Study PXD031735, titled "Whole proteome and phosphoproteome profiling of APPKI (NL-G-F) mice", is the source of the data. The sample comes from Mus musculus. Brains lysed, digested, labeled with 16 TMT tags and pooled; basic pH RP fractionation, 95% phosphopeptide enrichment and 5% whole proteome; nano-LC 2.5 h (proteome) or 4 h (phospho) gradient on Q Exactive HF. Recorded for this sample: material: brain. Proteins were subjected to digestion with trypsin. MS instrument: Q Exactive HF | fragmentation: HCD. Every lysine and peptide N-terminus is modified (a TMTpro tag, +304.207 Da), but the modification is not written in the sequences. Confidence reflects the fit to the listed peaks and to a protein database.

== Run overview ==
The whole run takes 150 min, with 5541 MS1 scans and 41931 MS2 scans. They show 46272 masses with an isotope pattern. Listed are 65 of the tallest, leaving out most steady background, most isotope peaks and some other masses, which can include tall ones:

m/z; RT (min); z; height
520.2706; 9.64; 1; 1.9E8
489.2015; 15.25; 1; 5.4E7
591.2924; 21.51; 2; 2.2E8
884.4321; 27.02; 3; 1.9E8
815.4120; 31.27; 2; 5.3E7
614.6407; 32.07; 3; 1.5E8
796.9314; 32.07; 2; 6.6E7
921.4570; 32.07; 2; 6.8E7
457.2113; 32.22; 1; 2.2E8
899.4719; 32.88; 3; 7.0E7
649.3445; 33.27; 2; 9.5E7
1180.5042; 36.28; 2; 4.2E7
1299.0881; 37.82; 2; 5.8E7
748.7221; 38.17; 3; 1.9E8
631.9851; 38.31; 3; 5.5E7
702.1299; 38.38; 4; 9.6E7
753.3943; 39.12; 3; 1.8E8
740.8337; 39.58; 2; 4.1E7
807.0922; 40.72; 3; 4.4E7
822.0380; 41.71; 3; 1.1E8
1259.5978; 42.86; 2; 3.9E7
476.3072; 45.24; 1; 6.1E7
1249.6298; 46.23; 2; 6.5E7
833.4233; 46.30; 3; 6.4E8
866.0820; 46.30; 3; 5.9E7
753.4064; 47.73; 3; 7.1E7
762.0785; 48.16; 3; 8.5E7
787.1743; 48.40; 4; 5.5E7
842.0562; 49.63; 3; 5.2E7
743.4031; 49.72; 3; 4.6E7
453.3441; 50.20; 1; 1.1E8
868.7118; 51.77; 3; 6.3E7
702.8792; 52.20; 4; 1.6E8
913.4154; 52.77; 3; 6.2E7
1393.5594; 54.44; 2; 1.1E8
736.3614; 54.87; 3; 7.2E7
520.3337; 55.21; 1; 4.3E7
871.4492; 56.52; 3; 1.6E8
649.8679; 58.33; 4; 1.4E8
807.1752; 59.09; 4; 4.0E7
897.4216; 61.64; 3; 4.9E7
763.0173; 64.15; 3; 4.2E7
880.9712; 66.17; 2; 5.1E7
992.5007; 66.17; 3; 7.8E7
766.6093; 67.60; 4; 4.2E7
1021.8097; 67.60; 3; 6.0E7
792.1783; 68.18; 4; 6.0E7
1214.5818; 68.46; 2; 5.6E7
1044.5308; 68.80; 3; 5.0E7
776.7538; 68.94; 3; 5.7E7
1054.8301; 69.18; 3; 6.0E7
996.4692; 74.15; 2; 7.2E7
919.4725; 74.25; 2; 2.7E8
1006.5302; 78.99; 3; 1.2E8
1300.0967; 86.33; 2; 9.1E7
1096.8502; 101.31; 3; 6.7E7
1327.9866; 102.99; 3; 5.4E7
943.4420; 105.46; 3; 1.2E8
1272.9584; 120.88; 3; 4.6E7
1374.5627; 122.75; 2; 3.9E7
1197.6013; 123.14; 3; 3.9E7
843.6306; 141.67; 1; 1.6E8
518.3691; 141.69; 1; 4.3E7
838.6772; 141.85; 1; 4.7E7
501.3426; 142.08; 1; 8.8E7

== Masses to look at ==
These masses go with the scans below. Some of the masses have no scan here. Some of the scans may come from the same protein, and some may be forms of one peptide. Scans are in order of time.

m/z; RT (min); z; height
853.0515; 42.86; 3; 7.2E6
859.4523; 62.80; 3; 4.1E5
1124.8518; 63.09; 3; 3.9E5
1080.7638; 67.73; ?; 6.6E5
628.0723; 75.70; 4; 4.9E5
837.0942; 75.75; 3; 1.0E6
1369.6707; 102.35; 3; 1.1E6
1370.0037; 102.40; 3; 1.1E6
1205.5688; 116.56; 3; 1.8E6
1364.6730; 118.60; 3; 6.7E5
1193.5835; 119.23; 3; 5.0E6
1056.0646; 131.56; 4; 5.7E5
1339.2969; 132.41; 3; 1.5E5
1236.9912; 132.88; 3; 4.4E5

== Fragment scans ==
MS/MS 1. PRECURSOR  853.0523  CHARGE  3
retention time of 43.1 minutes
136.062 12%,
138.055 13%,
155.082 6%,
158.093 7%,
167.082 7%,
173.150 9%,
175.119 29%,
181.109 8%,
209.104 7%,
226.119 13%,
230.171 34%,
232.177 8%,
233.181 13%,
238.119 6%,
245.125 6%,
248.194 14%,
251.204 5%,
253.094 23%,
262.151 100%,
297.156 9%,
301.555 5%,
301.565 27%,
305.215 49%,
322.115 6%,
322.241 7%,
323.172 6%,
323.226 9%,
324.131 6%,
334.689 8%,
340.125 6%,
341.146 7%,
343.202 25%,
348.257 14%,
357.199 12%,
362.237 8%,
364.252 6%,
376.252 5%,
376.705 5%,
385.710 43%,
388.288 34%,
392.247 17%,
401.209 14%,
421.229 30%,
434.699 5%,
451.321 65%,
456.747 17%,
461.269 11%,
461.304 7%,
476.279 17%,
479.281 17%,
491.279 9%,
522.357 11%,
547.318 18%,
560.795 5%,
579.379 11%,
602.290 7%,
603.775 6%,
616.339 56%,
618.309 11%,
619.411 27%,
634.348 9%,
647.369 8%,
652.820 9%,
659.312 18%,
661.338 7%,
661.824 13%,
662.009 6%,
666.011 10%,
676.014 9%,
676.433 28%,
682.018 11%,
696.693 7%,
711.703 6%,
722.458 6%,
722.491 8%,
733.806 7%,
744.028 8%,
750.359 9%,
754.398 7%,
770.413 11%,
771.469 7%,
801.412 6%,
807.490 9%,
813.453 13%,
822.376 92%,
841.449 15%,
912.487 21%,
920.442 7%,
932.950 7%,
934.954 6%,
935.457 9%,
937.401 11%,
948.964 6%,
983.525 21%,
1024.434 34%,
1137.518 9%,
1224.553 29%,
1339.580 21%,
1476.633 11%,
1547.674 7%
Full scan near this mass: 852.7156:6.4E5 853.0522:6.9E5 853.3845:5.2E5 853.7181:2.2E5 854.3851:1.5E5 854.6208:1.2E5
Best match: GNAS(+79.97)PGAAAHDSISDYGPQDSR (0.99)
Identified fragments: [(158.093, "y1-NH3+"), (175.119, "y1+"), (226.119, "int PGA"), (245.125, "y2-NH3+"), (262.151, "y2+"), (297.156, "int PGAA"), (305.215, "whole tag"), (322.115, "int HDS-H2O"), (324.131, "int AHD"), (340.125, "int HDS"), (341.146, "int PQD"), (362.237, "b1+"), (476.279, "b2+"), (547.318, "b3+"), (560.795, "b10-H3PO4++"), (602.290, "y5+"), (603.775, "y11-H2O++"), (616.339, "b4-H3PO4+"), (618.309, "b11-H3PO4++"), (659.312, "y6+"), (661.824, "b12-H3PO4++"), (770.413, "b6-H3PO4+"), (822.376, "y7+"), (841.449, "b7-H3PO4+"), (912.487, "b8-H3PO4+"), (937.401, "y8+"), (983.525, "b9-H3PO4+"), (1024.434, "y9+"), (1137.518, "y10+"), (1224.553, "y11+"), (1339.580, "y12+"), (1476.633, "y13+"), (1547.674, "y14+")]

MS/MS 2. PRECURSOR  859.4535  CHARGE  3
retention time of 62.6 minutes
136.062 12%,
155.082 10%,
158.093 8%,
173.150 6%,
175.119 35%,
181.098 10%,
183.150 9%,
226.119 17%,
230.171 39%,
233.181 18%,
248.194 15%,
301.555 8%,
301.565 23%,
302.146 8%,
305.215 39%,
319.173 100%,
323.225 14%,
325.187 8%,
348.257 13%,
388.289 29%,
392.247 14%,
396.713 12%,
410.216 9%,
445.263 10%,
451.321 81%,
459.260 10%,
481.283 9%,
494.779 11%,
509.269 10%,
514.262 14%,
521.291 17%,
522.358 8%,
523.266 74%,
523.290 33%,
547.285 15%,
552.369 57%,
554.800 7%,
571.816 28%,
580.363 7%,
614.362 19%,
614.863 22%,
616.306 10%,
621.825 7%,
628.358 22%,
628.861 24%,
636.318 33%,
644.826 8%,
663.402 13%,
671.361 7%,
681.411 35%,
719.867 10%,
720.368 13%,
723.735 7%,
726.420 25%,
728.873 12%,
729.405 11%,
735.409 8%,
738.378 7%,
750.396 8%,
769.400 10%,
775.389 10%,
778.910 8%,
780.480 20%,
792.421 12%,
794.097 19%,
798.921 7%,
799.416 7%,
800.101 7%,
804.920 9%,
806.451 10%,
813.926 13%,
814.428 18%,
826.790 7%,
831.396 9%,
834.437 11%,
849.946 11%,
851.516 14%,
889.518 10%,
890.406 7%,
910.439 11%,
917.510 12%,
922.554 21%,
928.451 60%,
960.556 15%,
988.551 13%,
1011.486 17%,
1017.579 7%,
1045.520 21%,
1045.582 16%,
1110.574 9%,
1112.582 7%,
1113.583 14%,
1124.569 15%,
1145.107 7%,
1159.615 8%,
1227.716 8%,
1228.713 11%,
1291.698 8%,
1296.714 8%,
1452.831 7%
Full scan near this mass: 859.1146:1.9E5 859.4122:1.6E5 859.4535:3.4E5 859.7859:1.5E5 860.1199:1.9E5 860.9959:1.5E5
Best match: SEDRPSS(+79.97)PQVSVAAVETK picked at isotope +1 (0.85); or SEDRPS(+79.97)SPQVSVAAVETK picked at isotope +1 (0.10)
Identified fragments, taking the likeliest candidate: [(305.215, "whole tag"), (325.187, "int PQV"), (392.247, "b1+"), (396.713, "b4++"), (451.321, "y1+"), (521.291, "b2+"), (523.266, "b7-H3PO4++"), (552.369, "y2+"), (636.318, "b3+"), (663.402, "y3-H2O+"), (681.411, "y3+"), (728.873, "b11-H3PO4++"), (775.389, "b4-NH3+"), (780.480, "y4+"), (792.421, "b4+"), (813.926, "b13-H3PO4++"), (814.428, "b13-H3PO4++ M+1"), (851.516, "y5+"), (922.554, "y6+"), (1045.520, "b7-H3PO4+")]

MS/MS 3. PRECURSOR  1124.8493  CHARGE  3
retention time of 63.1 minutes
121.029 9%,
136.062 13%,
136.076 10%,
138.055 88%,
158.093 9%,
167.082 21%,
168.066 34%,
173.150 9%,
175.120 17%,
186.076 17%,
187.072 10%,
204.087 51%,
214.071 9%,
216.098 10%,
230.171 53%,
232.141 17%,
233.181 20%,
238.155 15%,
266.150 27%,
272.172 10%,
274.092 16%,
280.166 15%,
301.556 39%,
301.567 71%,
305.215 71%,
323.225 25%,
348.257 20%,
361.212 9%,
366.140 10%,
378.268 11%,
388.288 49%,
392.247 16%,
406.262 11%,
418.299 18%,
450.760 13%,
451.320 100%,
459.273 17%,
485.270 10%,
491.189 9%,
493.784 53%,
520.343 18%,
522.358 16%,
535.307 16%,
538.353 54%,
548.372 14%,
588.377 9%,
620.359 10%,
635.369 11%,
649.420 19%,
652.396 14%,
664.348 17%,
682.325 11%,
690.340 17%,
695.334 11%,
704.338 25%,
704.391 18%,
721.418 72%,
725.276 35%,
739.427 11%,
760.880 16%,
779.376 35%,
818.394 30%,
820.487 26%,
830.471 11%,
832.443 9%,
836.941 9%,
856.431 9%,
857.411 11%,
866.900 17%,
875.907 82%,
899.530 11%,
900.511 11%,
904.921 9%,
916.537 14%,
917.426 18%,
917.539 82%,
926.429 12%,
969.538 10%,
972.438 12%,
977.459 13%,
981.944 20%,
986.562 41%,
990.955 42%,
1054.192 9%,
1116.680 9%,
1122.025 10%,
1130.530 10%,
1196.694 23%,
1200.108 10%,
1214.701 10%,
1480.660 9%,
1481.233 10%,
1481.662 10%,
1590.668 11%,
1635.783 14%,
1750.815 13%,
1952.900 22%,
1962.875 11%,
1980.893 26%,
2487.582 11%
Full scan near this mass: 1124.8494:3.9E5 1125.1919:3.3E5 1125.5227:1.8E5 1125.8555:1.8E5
Best match: TEEDRENTQIDDTEPLS(+79.97)PVS(+79.97)NSK (0.95); or TEEDRENTQIDDT(+79.97)EPLSPVS(+79.97)NSK (0.05)
Identified fragments, taking the likeliest candidate: [(305.215, "whole tag"), (361.212, "y4-H3PO4++"), (378.268, "a1+"), (406.262, "b1+"), (451.320, "y1+"), (459.273, "y6-H3PO4++"), (520.343, "y2-H2O+"), (535.307, "b2+"), (538.353, "y2+"), (635.369, "y3-NH3+"), (652.396, "y3+"), (664.348, "b3+"), (695.334, "b9-H2O++"), (704.338, "b9++"), (721.418, "y4-H3PO4+"), (760.880, "b10++"), (779.376, "b4+"), (818.394, "b11++"), (820.487, "y5-H3PO4+"), (866.900, "b12-H2O++"), (875.907, "b12++"), (917.426, "b13-H2O++"), (917.539, "y6-H3PO4+"), (926.429, "b13++"), (981.944, "b14-H2O++"), (990.955, "b14++"), (1130.530, "b17-H3PO4++"), (1635.783, "b11+"), (1750.815, "b12+"), (1952.900, "a14+"), (1962.875, "b14-H2O+"), (1980.893, "b14+")]

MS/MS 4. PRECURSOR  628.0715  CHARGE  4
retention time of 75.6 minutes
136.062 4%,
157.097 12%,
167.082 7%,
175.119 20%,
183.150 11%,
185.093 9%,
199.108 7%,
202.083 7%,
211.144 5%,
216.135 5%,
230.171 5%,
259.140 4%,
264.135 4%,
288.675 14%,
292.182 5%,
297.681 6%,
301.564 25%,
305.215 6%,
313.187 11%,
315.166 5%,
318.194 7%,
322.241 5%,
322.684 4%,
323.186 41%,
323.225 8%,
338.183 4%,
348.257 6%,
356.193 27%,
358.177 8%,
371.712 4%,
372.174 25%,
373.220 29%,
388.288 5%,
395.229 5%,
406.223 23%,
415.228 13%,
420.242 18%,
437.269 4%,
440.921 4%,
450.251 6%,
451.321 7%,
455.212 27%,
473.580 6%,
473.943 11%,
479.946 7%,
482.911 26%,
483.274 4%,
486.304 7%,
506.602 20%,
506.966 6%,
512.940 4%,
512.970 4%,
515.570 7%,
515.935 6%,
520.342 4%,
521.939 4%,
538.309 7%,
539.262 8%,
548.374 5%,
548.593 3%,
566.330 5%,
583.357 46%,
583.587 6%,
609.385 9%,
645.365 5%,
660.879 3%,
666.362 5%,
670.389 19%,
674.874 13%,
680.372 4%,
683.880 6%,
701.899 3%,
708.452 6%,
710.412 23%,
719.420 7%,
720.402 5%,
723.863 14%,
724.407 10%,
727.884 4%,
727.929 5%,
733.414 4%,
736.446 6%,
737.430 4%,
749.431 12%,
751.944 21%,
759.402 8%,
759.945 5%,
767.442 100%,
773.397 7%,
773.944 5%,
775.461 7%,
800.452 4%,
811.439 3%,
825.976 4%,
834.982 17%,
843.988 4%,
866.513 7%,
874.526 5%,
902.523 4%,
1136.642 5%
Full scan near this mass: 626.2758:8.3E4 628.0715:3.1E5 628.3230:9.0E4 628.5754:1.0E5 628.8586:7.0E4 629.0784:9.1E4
Best match: DRS(+79.97)PS(+79.97)PLRGNVVPSPLPTR (0.99)
Identified fragments: [(157.097, "int PS-CO"), (167.082, "int PS-H2O"), (175.119, "y1+"), (183.150, "int PL-CO"), (185.093, "int PS"), (199.108, "int PT"), (211.144, "int PL"), (259.140, "y2-NH3+"), (288.675, "b2++"), (292.182, "y5++"), (305.215, "whole tag"), (313.187, "int NVV"), (323.186, "b3-H3PO4++"), (356.193, "y3-NH3+"), (371.712, "b4-H3PO4++"), (372.174, "b3++"), (373.220, "y3+"), (395.229, "int PSPL"), (420.242, "b1+"), (455.212, "b5-H3PO4++"), (486.304, "y4+"), (515.570, "b10+++"), (538.309, "int PLRGN"), (548.593, "b11+++"), (566.330, "y5-NH3+"), (583.357, "y5+"), (645.365, "b3-H3PO4+"), (670.389, "y6+"), (723.863, "b10-H3PO4++"), (749.431, "y7-H2O+"), (751.944, "y14++"), (767.442, "y7+"), (773.397, "b11-H3PO4++"), (834.982, "y16-H3PO4++"), (866.513, "y8+"), (1136.642, "y11+")]

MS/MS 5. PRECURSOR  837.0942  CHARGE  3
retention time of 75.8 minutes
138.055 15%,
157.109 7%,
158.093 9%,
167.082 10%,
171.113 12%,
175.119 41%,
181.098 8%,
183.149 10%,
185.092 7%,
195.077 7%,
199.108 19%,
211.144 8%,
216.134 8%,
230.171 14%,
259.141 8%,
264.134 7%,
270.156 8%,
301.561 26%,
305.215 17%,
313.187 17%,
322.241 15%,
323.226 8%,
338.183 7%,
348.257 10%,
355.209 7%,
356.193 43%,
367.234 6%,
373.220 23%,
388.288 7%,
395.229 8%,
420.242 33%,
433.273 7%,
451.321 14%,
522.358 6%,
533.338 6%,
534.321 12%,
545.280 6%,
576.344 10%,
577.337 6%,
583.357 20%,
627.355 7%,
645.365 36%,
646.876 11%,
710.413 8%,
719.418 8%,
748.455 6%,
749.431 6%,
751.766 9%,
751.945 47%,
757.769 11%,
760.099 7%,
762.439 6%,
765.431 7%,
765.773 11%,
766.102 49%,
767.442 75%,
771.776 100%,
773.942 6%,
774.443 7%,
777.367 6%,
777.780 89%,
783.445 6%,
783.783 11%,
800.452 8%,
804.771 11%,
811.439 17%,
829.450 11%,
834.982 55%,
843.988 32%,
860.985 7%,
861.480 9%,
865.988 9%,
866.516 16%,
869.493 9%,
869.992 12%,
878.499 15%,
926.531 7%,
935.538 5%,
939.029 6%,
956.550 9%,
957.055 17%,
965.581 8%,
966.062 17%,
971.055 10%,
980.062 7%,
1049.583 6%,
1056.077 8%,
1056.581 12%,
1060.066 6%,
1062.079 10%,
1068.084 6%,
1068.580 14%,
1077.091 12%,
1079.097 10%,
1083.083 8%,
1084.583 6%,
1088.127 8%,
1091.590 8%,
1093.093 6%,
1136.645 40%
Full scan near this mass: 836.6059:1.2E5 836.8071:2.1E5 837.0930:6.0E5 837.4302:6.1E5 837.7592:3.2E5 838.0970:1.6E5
The same neutral mass as scan 4, at another charge and at about the same time. Shared peaks include that scan's b1+, y1+, y3+, y5+, y7+, y8+, y11+ and y14++.
Best match: DRS(+79.97)PS(+79.97)PLRGNVVPSPLPTR (0.99)
Identified fragments: [(157.109, "y1-H2O+"), (158.093, "y1-NH3+"), (175.119, "y1+"), (259.141, "y2-NH3+"), (305.215, "whole tag"), (313.187, "int NVV"), (355.209, "y3-H2O+"), (356.193, "y3-NH3+"), (373.220, "y3+"), (395.229, "int PSPL"), (420.242, "b1+"), (576.344, "b2+"), (583.357, "y5+"), (645.365, "b3-H3PO4+"), (646.876, "y12++"), (749.431, "y7-H2O+"), (751.945, "y14++"), (767.442, "y7+"), (834.982, "y16-H3PO4++"), (866.516, "y8+"), (965.581, "y9+"), (1068.580, "b17-H3PO4++"), (1136.645, "y11+")]

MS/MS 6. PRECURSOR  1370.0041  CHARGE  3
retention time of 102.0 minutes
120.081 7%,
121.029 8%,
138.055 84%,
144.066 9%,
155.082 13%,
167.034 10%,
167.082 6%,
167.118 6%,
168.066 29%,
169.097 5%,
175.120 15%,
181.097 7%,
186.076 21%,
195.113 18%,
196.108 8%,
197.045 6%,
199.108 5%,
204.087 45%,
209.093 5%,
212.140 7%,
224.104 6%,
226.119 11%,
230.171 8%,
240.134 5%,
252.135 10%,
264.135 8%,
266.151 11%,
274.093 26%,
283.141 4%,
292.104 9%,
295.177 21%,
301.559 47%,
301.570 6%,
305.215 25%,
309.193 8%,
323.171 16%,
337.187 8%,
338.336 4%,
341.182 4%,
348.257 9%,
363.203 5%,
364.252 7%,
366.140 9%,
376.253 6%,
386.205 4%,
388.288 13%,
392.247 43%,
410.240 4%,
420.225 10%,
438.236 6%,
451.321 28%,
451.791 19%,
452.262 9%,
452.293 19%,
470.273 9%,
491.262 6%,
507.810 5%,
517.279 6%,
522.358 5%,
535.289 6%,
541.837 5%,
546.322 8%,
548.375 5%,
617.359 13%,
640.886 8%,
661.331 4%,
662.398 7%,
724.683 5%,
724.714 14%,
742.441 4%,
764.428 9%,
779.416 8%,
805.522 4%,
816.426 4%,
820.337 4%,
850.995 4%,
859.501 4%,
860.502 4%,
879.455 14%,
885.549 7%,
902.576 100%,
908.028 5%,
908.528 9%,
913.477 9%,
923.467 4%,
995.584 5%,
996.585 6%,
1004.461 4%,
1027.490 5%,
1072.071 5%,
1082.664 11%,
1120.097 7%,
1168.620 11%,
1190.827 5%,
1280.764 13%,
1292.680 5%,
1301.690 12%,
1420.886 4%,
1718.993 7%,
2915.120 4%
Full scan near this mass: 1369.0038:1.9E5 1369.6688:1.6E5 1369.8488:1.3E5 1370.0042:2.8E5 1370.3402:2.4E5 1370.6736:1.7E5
Best match: SPGAFDM(+15.99)S(+79.97)GVGGSLAESVGSPPPAATPTPT(+79.97)PPTRK picked at isotope +2 (0.35); or SPGAFDM(+15.99)SGVGGSLAESVGS(+79.97)PPPAATPTPT(+79.97)PPTRK picked at isotope +2 (0.35); or SPGAFDM(+15.99)SGVGGS(+79.97)LAESVGSPPPAATPTPT(+79.97)PPTRK picked at isotope +2 (0.10); or SPGAFDM(+15.99)SGVGGSLAES(+79.97)VGSPPPAATPTPT(+79.97)PPTRK picked at isotope +2 (0.05)
Identified fragments, taking the likeliest candidate: [(120.081, "imm(F)"), (226.119, "int PGA"), (240.134, "int PAA"), (266.151, "int PPA"), (305.215, "whole tag"), (337.187, "int PPAA"), (341.182, "int VGSP"), (363.203, "int PPPA"), (364.252, "a1+"), (392.247, "b1+"), (438.236, "int PPAAT"), (451.321, "y1+"), (451.791, "y5++"), (452.262, "int PPTR"), (452.293, "y5++ M+1"), (535.289, "int PPPAAT"), (541.837, "y7-H3PO4++"), (546.322, "b3+"), (617.359, "b4+"), (640.886, "y9-H3PO4++"), (764.428, "b5+"), (805.522, "y4+"), (859.501, "y14-H3PO4++"), (879.455, "b6+"), (885.549, "y5-NH3+"), (902.576, "y5+"), (908.028, "y15-H3PO4++"), (908.528, "y15-H3PO4++ M+1"), (1082.664, "y7-H3PO4+"), (1280.764, "y9-H3PO4+")]

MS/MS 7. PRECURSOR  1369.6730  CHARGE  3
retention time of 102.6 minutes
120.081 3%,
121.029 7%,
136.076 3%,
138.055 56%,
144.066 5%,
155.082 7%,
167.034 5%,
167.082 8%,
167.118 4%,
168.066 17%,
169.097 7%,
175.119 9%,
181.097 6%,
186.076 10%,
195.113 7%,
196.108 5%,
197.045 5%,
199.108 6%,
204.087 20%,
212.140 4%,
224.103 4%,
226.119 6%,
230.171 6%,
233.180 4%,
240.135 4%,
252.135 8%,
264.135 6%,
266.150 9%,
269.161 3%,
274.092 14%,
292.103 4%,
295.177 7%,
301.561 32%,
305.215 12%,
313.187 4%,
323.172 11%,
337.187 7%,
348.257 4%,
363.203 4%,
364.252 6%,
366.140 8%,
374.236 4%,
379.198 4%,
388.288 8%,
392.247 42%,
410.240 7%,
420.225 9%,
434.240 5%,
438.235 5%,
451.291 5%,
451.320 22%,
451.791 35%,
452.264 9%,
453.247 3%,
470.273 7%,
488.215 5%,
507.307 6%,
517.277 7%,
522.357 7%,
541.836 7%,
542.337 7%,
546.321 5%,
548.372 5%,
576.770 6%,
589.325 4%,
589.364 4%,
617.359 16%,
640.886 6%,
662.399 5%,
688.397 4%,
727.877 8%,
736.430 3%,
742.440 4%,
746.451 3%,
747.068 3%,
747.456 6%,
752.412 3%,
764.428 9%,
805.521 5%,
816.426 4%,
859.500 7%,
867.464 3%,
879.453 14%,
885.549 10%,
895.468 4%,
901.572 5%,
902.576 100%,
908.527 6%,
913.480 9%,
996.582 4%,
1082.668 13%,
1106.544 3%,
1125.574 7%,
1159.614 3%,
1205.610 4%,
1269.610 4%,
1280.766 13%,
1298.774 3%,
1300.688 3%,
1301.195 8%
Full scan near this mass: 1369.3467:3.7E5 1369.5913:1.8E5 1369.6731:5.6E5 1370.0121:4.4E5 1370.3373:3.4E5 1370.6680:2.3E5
Best match: SPGAFDM(+15.99)SGVGGSLAESVGS(+79.97)PPPAATPTPT(+79.97)PPTRK picked at isotope +1 (0.25); or SPGAFDM(+15.99)SGVGGS(+79.97)LAESVGSPPPAATPTPT(+79.97)PPTRK picked at isotope +1 (0.20); or SPGAFDM(+15.99)S(+79.97)GVGGSLAESVGSPPPAATPTPT(+79.97)PPTRK picked at isotope +1 (0.15); or SPGAFDM(+15.99)SGVGGSLAES(+79.97)VGSPPPAATPTPT(+79.97)PPTRK picked at isotope +1 (0.15)
Identified fragments, taking the likeliest candidate: [(120.081, "imm(F)"), (226.119, "int PGA"), (240.135, "int PAA"), (266.150, "int PPA"), (305.215, "whole tag"), (337.187, "int PPAA"), (363.203, "int PPPA"), (364.252, "a1+"), (392.247, "b1+"), (434.240, "int PPPAA"), (438.235, "int PPAAT"), (451.320, "y1+"), (451.791, "y5++"), (452.264, "int PPTR"), (488.215, "int PGAFD"), (541.836, "y7-H3PO4++"), (542.337, "y7-H3PO4++ M+1"), (546.321, "b3+"), (589.364, "a4+"), (617.359, "b4+"), (640.886, "y9-H3PO4++"), (736.430, "a5+"), (764.428, "b5+"), (805.521, "y4+"), (859.500, "y14-H3PO4++"), (879.453, "b6+"), (885.549, "y5-NH3+"), (902.576, "y5+"), (1082.668, "y7-H3PO4+"), (1106.544, "b9-CH4SO+"), (1205.610, "b10-CH4SO+"), (1269.610, "b10+"), (1280.766, "y9-H3PO4+")]

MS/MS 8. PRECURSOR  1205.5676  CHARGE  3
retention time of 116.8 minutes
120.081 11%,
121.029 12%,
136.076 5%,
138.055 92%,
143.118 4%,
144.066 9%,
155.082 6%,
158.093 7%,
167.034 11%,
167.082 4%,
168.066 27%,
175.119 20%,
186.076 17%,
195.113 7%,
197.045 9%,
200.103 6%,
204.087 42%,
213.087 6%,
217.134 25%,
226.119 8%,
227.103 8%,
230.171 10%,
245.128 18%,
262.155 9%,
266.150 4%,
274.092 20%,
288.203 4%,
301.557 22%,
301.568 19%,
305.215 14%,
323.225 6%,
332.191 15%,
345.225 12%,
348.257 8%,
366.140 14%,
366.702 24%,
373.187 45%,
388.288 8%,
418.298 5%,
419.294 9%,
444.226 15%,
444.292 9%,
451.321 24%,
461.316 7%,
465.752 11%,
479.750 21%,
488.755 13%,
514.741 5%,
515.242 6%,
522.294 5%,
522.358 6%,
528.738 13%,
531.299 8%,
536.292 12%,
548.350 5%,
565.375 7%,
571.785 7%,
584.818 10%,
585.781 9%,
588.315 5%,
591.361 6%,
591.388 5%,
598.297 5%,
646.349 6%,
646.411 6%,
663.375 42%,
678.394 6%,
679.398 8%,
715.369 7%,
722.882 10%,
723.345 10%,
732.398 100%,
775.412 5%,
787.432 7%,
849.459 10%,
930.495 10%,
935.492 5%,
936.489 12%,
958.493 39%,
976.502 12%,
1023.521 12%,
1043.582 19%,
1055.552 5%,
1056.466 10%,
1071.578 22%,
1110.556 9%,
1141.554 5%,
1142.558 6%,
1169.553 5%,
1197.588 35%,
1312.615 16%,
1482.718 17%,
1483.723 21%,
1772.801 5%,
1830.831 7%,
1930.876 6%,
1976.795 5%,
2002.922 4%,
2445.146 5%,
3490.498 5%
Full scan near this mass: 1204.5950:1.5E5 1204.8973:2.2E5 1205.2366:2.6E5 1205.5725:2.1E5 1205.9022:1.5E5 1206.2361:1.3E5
Best match: RSDS(+79.97)PEIPFQAATGSSDGLDSSSSGNSFVGLR picked at isotope +2 (0.99)
Identified fragments: [(120.081, "imm(F)"), (158.093, "y1-NH3+"), (175.119, "y1+"), (288.203, "y2+"), (305.215, "whole tag"), (332.191, "b3++"), (345.225, "y3+"), (366.702, "b4-H3PO4++"), (373.187, "int PFQ"), (444.226, "int PFQA"), (444.292, "y4+"), (461.316, "b1+"), (479.750, "b6-H3PO4++"), (528.738, "b6++"), (536.292, "b7-H3PO4++"), (548.350, "b2+"), (584.818, "b8-H3PO4++"), (591.361, "y5+"), (646.349, "b3-NH3+"), (663.375, "b3+"), (678.394, "y6+"), (679.398, "y6+ M+1"), (732.398, "b4-H3PO4+"), (775.412, "y7-NH3+"), (849.459, "y8+"), (936.489, "y9+"), (958.493, "b6-H3PO4+"), (1023.521, "y10+"), (1056.466, "b6+"), (1071.578, "b7-H3PO4+"), (1110.556, "y11+"), (1141.554, "a7+"), (1142.558, "a7+ M+1"), (1169.553, "b7+"), (1197.588, "y12+"), (1312.615, "y13+"), (1482.718, "y15+"), (1483.723, "y15+ M+1")]

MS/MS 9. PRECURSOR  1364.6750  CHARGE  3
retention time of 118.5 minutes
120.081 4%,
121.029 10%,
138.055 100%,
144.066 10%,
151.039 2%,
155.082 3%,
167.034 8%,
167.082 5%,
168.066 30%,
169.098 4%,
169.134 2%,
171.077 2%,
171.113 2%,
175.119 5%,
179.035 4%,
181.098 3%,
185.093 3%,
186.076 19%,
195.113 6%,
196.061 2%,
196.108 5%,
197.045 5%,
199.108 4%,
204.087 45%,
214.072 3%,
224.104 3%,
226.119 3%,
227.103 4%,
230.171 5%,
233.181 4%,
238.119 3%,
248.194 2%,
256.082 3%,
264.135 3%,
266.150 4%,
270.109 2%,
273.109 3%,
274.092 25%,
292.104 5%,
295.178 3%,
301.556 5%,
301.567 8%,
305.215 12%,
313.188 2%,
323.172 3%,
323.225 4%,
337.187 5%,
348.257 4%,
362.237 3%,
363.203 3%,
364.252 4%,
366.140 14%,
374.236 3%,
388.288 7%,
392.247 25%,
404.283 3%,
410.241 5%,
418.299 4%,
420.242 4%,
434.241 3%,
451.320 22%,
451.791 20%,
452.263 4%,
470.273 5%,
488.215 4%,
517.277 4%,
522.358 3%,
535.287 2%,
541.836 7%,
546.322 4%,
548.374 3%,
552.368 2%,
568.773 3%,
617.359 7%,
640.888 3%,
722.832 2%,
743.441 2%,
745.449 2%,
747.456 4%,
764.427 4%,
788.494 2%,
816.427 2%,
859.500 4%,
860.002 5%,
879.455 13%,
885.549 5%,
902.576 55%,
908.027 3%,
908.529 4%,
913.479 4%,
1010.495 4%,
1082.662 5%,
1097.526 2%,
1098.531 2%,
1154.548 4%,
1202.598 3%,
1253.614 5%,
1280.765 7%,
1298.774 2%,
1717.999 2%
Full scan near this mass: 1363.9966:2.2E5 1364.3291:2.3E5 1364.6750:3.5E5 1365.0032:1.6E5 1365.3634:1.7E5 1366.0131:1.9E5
Best match: SPGAFDMSGVGGSLAESVGS(+79.97)PPPAATPTPT(+79.97)PPTRK picked at isotope +2 (0.50); or SPGAFDMSGVGGS(+79.97)LAESVGSPPPAATPTPT(+79.97)PPTRK picked at isotope +2 (0.25); or SPGAFDMSGVGGSLAES(+79.97)VGSPPPAATPTPT(+79.97)PPTRK picked at isotope +2 (0.15)
Identified fragments, taking the likeliest candidate: [(120.081, "imm(F)"), (226.119, "int PGA"), (266.150, "int PPA"), (305.215, "whole tag"), (337.187, "int PPAA"), (363.203, "int PPPA"), (364.252, "a1+"), (392.247, "b1+"), (434.241, "int PPPAA"), (451.320, "y1+"), (451.791, "y5++"), (452.263, "int PPTR"), (488.215, "int PGAFD"), (535.287, "int PPPAAT"), (541.836, "y7-H3PO4++"), (546.322, "b3+"), (617.359, "b4+"), (640.888, "y9-H3PO4++"), (764.427, "b5+"), (788.494, "y4-NH3+"), (859.500, "y14-H3PO4++"), (860.002, "y14-H3PO4++ M+1"), (879.455, "b6+"), (885.549, "y5-NH3+"), (902.576, "y5+"), (908.027, "y15-H3PO4++"), (908.529, "y15-H3PO4++ M+1"), (1010.495, "b7+"), (1082.662, "y7-H3PO4+"), (1097.526, "b8+"), (1098.531, "b8+ M+1"), (1154.548, "b9+"), (1253.614, "b10+"), (1280.765, "y9-H3PO4+"), (1717.999, "y14-H3PO4+")]

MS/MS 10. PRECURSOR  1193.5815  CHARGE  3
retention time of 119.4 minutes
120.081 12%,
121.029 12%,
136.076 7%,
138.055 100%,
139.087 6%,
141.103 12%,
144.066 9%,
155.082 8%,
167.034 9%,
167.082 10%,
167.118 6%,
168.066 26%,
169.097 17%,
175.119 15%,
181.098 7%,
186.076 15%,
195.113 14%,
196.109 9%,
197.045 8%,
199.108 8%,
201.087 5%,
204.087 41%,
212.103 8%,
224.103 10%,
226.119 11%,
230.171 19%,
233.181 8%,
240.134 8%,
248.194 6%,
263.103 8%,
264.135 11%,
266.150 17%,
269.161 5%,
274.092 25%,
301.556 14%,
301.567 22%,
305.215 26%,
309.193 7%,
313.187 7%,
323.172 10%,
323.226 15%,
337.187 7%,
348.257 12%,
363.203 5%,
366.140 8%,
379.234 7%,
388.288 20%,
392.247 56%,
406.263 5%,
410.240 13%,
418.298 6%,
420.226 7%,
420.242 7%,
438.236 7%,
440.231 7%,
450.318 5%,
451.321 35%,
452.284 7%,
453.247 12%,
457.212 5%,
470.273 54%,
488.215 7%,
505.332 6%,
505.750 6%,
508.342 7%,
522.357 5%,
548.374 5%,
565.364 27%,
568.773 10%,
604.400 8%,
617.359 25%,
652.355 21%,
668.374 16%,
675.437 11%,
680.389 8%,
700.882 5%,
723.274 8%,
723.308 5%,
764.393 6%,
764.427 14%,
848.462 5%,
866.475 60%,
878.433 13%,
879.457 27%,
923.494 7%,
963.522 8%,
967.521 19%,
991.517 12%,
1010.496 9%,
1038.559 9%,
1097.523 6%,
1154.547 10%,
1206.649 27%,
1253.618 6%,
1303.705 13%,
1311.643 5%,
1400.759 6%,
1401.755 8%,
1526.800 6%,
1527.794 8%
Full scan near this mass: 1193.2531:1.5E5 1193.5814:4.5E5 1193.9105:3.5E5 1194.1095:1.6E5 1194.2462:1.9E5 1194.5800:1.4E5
Best match: SPGAFDMSGVGGSLAESVGS(+79.97)PPPAATPTPTPPTR picked at isotope +1 (0.65); or SPGAFDMSGVGGS(+79.97)LAESVGSPPPAATPTPTPPTR picked at isotope +1 (0.25); or SPGAFDMSGVGGSLAES(+79.97)VGSPPPAATPTPTPPTR picked at isotope +1 (0.10)
Identified fragments, taking the likeliest candidate: [(120.081, "imm(F)"), (175.119, "y1+"), (226.119, "int PGA"), (240.134, "int PAA"), (266.150, "int PPA"), (305.215, "whole tag"), (337.187, "int PPAA"), (363.203, "int PPPA"), (392.247, "b1+"), (438.236, "int PPAAT"), (453.247, "y4-NH3+"), (470.273, "y4+"), (488.215, "int PGAFD"), (617.359, "b4+"), (652.355, "y13++"), (668.374, "y6+"), (700.882, "y14++"), (764.427, "b5+"), (848.462, "y8-H2O+"), (866.475, "y8+"), (879.457, "b6+"), (967.521, "y9+"), (1010.496, "b7+"), (1038.559, "y10+"), (1097.523, "b8+"), (1154.547, "b9+"), (1206.649, "y12+"), (1253.618, "b10+"), (1303.705, "y13+"), (1400.759, "y14+"), (1401.755, "y14+ M+1"), (1526.800, "y16-H3PO4+"), (1527.794, "y16-H3PO4+ M+1")]

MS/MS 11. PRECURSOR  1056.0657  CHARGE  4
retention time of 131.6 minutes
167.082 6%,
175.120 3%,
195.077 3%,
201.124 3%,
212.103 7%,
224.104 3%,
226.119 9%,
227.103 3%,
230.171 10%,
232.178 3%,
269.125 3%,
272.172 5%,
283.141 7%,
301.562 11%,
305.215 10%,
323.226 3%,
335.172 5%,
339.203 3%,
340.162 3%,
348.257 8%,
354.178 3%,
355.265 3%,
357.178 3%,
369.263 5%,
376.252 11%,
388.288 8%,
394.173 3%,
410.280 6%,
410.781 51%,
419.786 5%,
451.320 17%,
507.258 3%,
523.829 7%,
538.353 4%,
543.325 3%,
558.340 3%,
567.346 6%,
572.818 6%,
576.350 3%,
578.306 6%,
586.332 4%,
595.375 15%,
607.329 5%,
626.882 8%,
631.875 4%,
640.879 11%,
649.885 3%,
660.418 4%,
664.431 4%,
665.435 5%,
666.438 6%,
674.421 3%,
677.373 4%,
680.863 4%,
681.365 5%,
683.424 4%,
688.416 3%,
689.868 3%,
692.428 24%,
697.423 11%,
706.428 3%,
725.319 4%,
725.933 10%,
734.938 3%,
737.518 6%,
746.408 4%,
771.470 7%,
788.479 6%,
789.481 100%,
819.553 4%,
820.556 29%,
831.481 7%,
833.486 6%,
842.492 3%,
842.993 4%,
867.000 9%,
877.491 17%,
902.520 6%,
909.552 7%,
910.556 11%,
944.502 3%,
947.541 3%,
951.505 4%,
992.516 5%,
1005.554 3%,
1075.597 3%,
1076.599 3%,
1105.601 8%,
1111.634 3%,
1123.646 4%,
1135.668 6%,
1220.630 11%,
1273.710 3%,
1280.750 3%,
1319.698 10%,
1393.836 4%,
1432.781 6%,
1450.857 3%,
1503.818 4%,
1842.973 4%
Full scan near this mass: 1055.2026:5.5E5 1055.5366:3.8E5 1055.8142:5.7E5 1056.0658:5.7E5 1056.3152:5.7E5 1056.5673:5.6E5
Best match: KT(+79.97)PESFLGPNAALVDLDSLVSRPGPT(+79.97)PPGSK picked at isotope +1 (0.90); or KT(+79.97)PESFLGPNAALVDLDSLVS(+79.97)RPGPTPPGSK picked at isotope +1 (0.05)
Identified fragments, taking the likeliest candidate: [(201.124, "int SL"), (212.103, "int PN"), (227.103, "int PE"), (269.125, "int GPN"), (283.141, "int PNA"), (305.215, "whole tag"), (340.162, "int GPNA"), (354.178, "int PNAA"), (369.263, "b1++"), (410.781, "b2-H3PO4++"), (451.320, "y1+"), (523.829, "b4-H3PO4++"), (538.353, "y2+"), (567.346, "b5-H3PO4++"), (572.818, "b4++"), (595.375, "y3+"), (607.329, "b5-H2O++"), (640.879, "b6-H3PO4++"), (674.421, "y4-H2O+"), (680.863, "b6-H2O++"), (681.365, "b6-H2O++ M+1"), (689.868, "b6++"), (692.428, "y4+"), (697.423, "b7-H3PO4++"), (725.933, "b8-H3PO4++"), (737.518, "b1+"), (746.408, "b7++"), (771.470, "y5-H2O+"), (789.481, "y5+"), (820.556, "b2-H3PO4+"), (831.481, "b10-H3PO4++"), (833.486, "y14-H3PO4++"), (867.000, "b11-H3PO4++"), (902.520, "b12-H3PO4++"), (947.541, "y16-H3PO4++"), (951.505, "b12++"), (1123.646, "y9-H3PO4+"), (1220.630, "b17-NH3++"), (1280.750, "b6-H3PO4+"), (1393.836, "b7-H3PO4+"), (1450.857, "b8-H3PO4+")]

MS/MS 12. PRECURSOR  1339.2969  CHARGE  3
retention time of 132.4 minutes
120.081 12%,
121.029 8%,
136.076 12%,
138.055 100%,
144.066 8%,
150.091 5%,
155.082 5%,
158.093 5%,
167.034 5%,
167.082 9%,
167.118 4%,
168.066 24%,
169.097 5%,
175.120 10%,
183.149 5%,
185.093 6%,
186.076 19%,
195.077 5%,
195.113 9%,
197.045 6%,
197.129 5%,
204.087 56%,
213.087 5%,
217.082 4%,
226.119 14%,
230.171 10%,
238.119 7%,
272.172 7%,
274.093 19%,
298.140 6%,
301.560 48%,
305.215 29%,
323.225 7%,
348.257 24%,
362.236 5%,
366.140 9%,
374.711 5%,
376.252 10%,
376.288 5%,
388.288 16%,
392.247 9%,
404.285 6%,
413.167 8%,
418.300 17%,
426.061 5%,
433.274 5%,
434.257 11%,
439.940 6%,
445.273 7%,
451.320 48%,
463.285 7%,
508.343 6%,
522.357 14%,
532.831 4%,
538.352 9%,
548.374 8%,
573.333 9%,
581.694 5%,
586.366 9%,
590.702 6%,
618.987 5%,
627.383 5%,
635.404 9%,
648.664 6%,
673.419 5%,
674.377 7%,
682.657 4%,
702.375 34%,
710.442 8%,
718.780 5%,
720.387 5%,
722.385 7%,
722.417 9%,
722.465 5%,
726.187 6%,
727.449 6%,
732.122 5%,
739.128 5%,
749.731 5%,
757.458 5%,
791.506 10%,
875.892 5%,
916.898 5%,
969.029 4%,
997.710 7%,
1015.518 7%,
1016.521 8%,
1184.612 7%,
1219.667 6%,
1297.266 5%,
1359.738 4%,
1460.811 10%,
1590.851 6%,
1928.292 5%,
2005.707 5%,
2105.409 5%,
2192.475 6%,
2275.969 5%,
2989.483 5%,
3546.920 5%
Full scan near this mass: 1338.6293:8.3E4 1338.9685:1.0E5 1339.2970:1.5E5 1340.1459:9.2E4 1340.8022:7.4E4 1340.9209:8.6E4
Best match: ASQEPFS(+79.97)PAEDVMET(+79.97)DLLEGLAANQDRPSK picked at isotope +2 (0.50); or AS(+79.97)QEPFS(+79.97)PAEDVMETDLLEGLAANQDRPSK picked at isotope +2 (0.40)
Identified fragments, taking the likeliest candidate: [(120.081, "imm(F)"), (298.140, "int PAE"), (305.215, "whole tag"), (348.257, "a1+"), (376.252, "b1+"), (413.167, "int PAED"), (445.273, "b2-H2O+"), (451.320, "y1+"), (463.285, "b2+"), (538.352, "y2+"), (573.333, "b3-H2O+"), (635.404, "y3+"), (702.375, "b4-H2O+"), (720.387, "b4+"), (791.506, "y4+"), (1219.667, "y8+"), (1460.811, "y11+")]

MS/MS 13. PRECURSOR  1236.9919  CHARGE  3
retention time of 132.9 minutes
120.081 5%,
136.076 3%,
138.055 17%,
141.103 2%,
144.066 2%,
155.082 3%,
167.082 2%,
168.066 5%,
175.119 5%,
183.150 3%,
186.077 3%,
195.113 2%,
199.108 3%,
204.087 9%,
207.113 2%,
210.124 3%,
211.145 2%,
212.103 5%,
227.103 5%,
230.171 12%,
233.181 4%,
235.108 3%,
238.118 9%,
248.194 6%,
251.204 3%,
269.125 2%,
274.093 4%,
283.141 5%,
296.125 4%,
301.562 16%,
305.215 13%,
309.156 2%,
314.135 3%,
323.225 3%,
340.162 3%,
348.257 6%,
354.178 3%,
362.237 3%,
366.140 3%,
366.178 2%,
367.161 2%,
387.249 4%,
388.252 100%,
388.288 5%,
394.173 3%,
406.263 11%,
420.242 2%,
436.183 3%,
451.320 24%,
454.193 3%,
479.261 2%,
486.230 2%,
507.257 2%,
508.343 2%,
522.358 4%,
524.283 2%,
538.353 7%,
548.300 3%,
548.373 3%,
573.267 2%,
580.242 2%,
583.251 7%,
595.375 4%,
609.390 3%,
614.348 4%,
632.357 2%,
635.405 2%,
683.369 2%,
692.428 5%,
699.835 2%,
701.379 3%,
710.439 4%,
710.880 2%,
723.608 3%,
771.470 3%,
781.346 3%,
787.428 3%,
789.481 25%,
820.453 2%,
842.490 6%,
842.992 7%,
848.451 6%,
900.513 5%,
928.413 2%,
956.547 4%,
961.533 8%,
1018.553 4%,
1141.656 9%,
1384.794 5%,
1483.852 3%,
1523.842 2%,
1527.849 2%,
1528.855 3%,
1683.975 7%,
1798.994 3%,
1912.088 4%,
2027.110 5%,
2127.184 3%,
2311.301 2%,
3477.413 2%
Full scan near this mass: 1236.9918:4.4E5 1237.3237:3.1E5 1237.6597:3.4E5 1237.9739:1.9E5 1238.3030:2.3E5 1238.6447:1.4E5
Best match: T(+79.97)PESFLGPNAALVDLDSLVSRPGPTPPGSK picked at isotope +1 (0.75); or TPES(+79.97)FLGPNAALVDLDSLVSRPGPTPPGSK picked at isotope +1 (0.25)
Identified fragments, taking the likeliest candidate: [(120.081, "imm(F)"), (269.125, "int GPN"), (283.141, "int PNA"), (296.125, "int PES-H2O"), (305.215, "whole tag"), (314.135, "int PES"), (340.162, "int GPNA"), (354.178, "int PNAA"), (451.320, "y1+"), (486.230, "b1+"), (538.353, "y2+"), (595.375, "y3+"), (614.348, "b3-H3PO4+"), (692.428, "y4+"), (701.379, "b4-H3PO4+"), (771.470, "y5-H2O+"), (781.346, "b4-H2O+"), (789.481, "y5+"), (842.490, "y14++"), (842.992, "y14++ M+1"), (848.451, "b5-H3PO4+"), (928.413, "b5-H2O+"), (956.547, "y16++"), (961.533, "b6-H3PO4+"), (1018.553, "b7-H3PO4+"), (1141.656, "y9+"), (1384.794, "y11+"), (1483.852, "y12+"), (1683.975, "y14+"), (1798.994, "y15+"), (1912.088, "y16+"), (2027.110, "y17+")]

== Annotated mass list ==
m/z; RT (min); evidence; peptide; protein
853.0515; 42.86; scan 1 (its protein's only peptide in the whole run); GNAS(+79.97)PGAAAHDSISDYGPQDSR; Tcf20 (rests on one peptide)
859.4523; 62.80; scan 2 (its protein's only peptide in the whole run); SEDRPSS(+79.97)PQVSVAAVETK picked at isotope +1 (site uncertain); Tp53bp1 (rests on one peptide)
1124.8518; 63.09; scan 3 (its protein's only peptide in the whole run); TEEDRENTQIDDTEPLS(+79.97)PVS(+79.97)NSK (site uncertain); Tp53bp1 (rests on one peptide)
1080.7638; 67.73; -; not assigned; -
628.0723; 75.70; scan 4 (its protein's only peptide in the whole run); DRS(+79.97)PS(+79.97)PLRGNVVPSPLPTR; Carhsp1 (rests on one peptide)
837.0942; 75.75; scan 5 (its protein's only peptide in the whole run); DRS(+79.97)PS(+79.97)PLRGNVVPSPLPTR; Carhsp1 (rests on one peptide)
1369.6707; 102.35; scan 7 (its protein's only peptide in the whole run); SPGAFDM(+15.99)SGVGGSLAESVGS(+79.97)PPPAATPTPT(+79.97)PPTRK picked at isotope +1 (only a guess); Epn1, if the peptide is right (rests on one peptide)
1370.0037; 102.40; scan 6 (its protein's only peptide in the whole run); SPGAFDM(+15.99)S(+79.97)GVGGSLAESVGSPPPAATPTPT(+79.97)PPTRK picked at isotope +2 (site uncertain); Epn1 (rests on one peptide)
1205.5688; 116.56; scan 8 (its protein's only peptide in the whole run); RSDS(+79.97)PEIPFQAATGSSDGLDSSSSGNSFVGLR picked at isotope +2; Tp53bp1 (rests on one peptide)
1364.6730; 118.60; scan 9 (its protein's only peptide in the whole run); SPGAFDMSGVGGSLAESVGS(+79.97)PPPAATPTPT(+79.97)PPTRK picked at isotope +2 (site uncertain); Epn1 (rests on one peptide)
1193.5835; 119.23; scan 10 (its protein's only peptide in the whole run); SPGAFDMSGVGGSLAESVGS(+79.97)PPPAATPTPTPPTR picked at isotope +1 (site uncertain); Epn1 (rests on one peptide)
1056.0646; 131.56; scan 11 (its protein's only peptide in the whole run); KT(+79.97)PESFLGPNAALVDLDSLVSRPGPT(+79.97)PPGSK picked at isotope +1 (site uncertain); Epn1 (rests on one peptide)
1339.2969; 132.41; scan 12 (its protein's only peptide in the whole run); ASQEPFS(+79.97)PAEDVMET(+79.97)DLLEGLAANQDRPSK picked at isotope +2 (site uncertain); Tp53bp1 (rests on one peptide)
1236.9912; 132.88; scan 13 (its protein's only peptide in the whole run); T(+79.97)PESFLGPNAALVDLDSLVSRPGPTPPGSK picked at isotope +1 (site uncertain); Epn1 (rests on one peptide)

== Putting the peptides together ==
- Scans 2, 3, 8 and 12: 4 peptides of TP53-binding protein 1 (Tp53bp1, P70399). These scans cover residues 262-279, 536-558, 1109-1138 and 1456-1487 of its 1969 residues.
- Scans 6, 9, 10, 11 and 13: 4 peptides of Epsin-1 (Epn1, Q80VP1). These scans cover residues 434-498 of its 575 residues. Scan 7 may belong here too.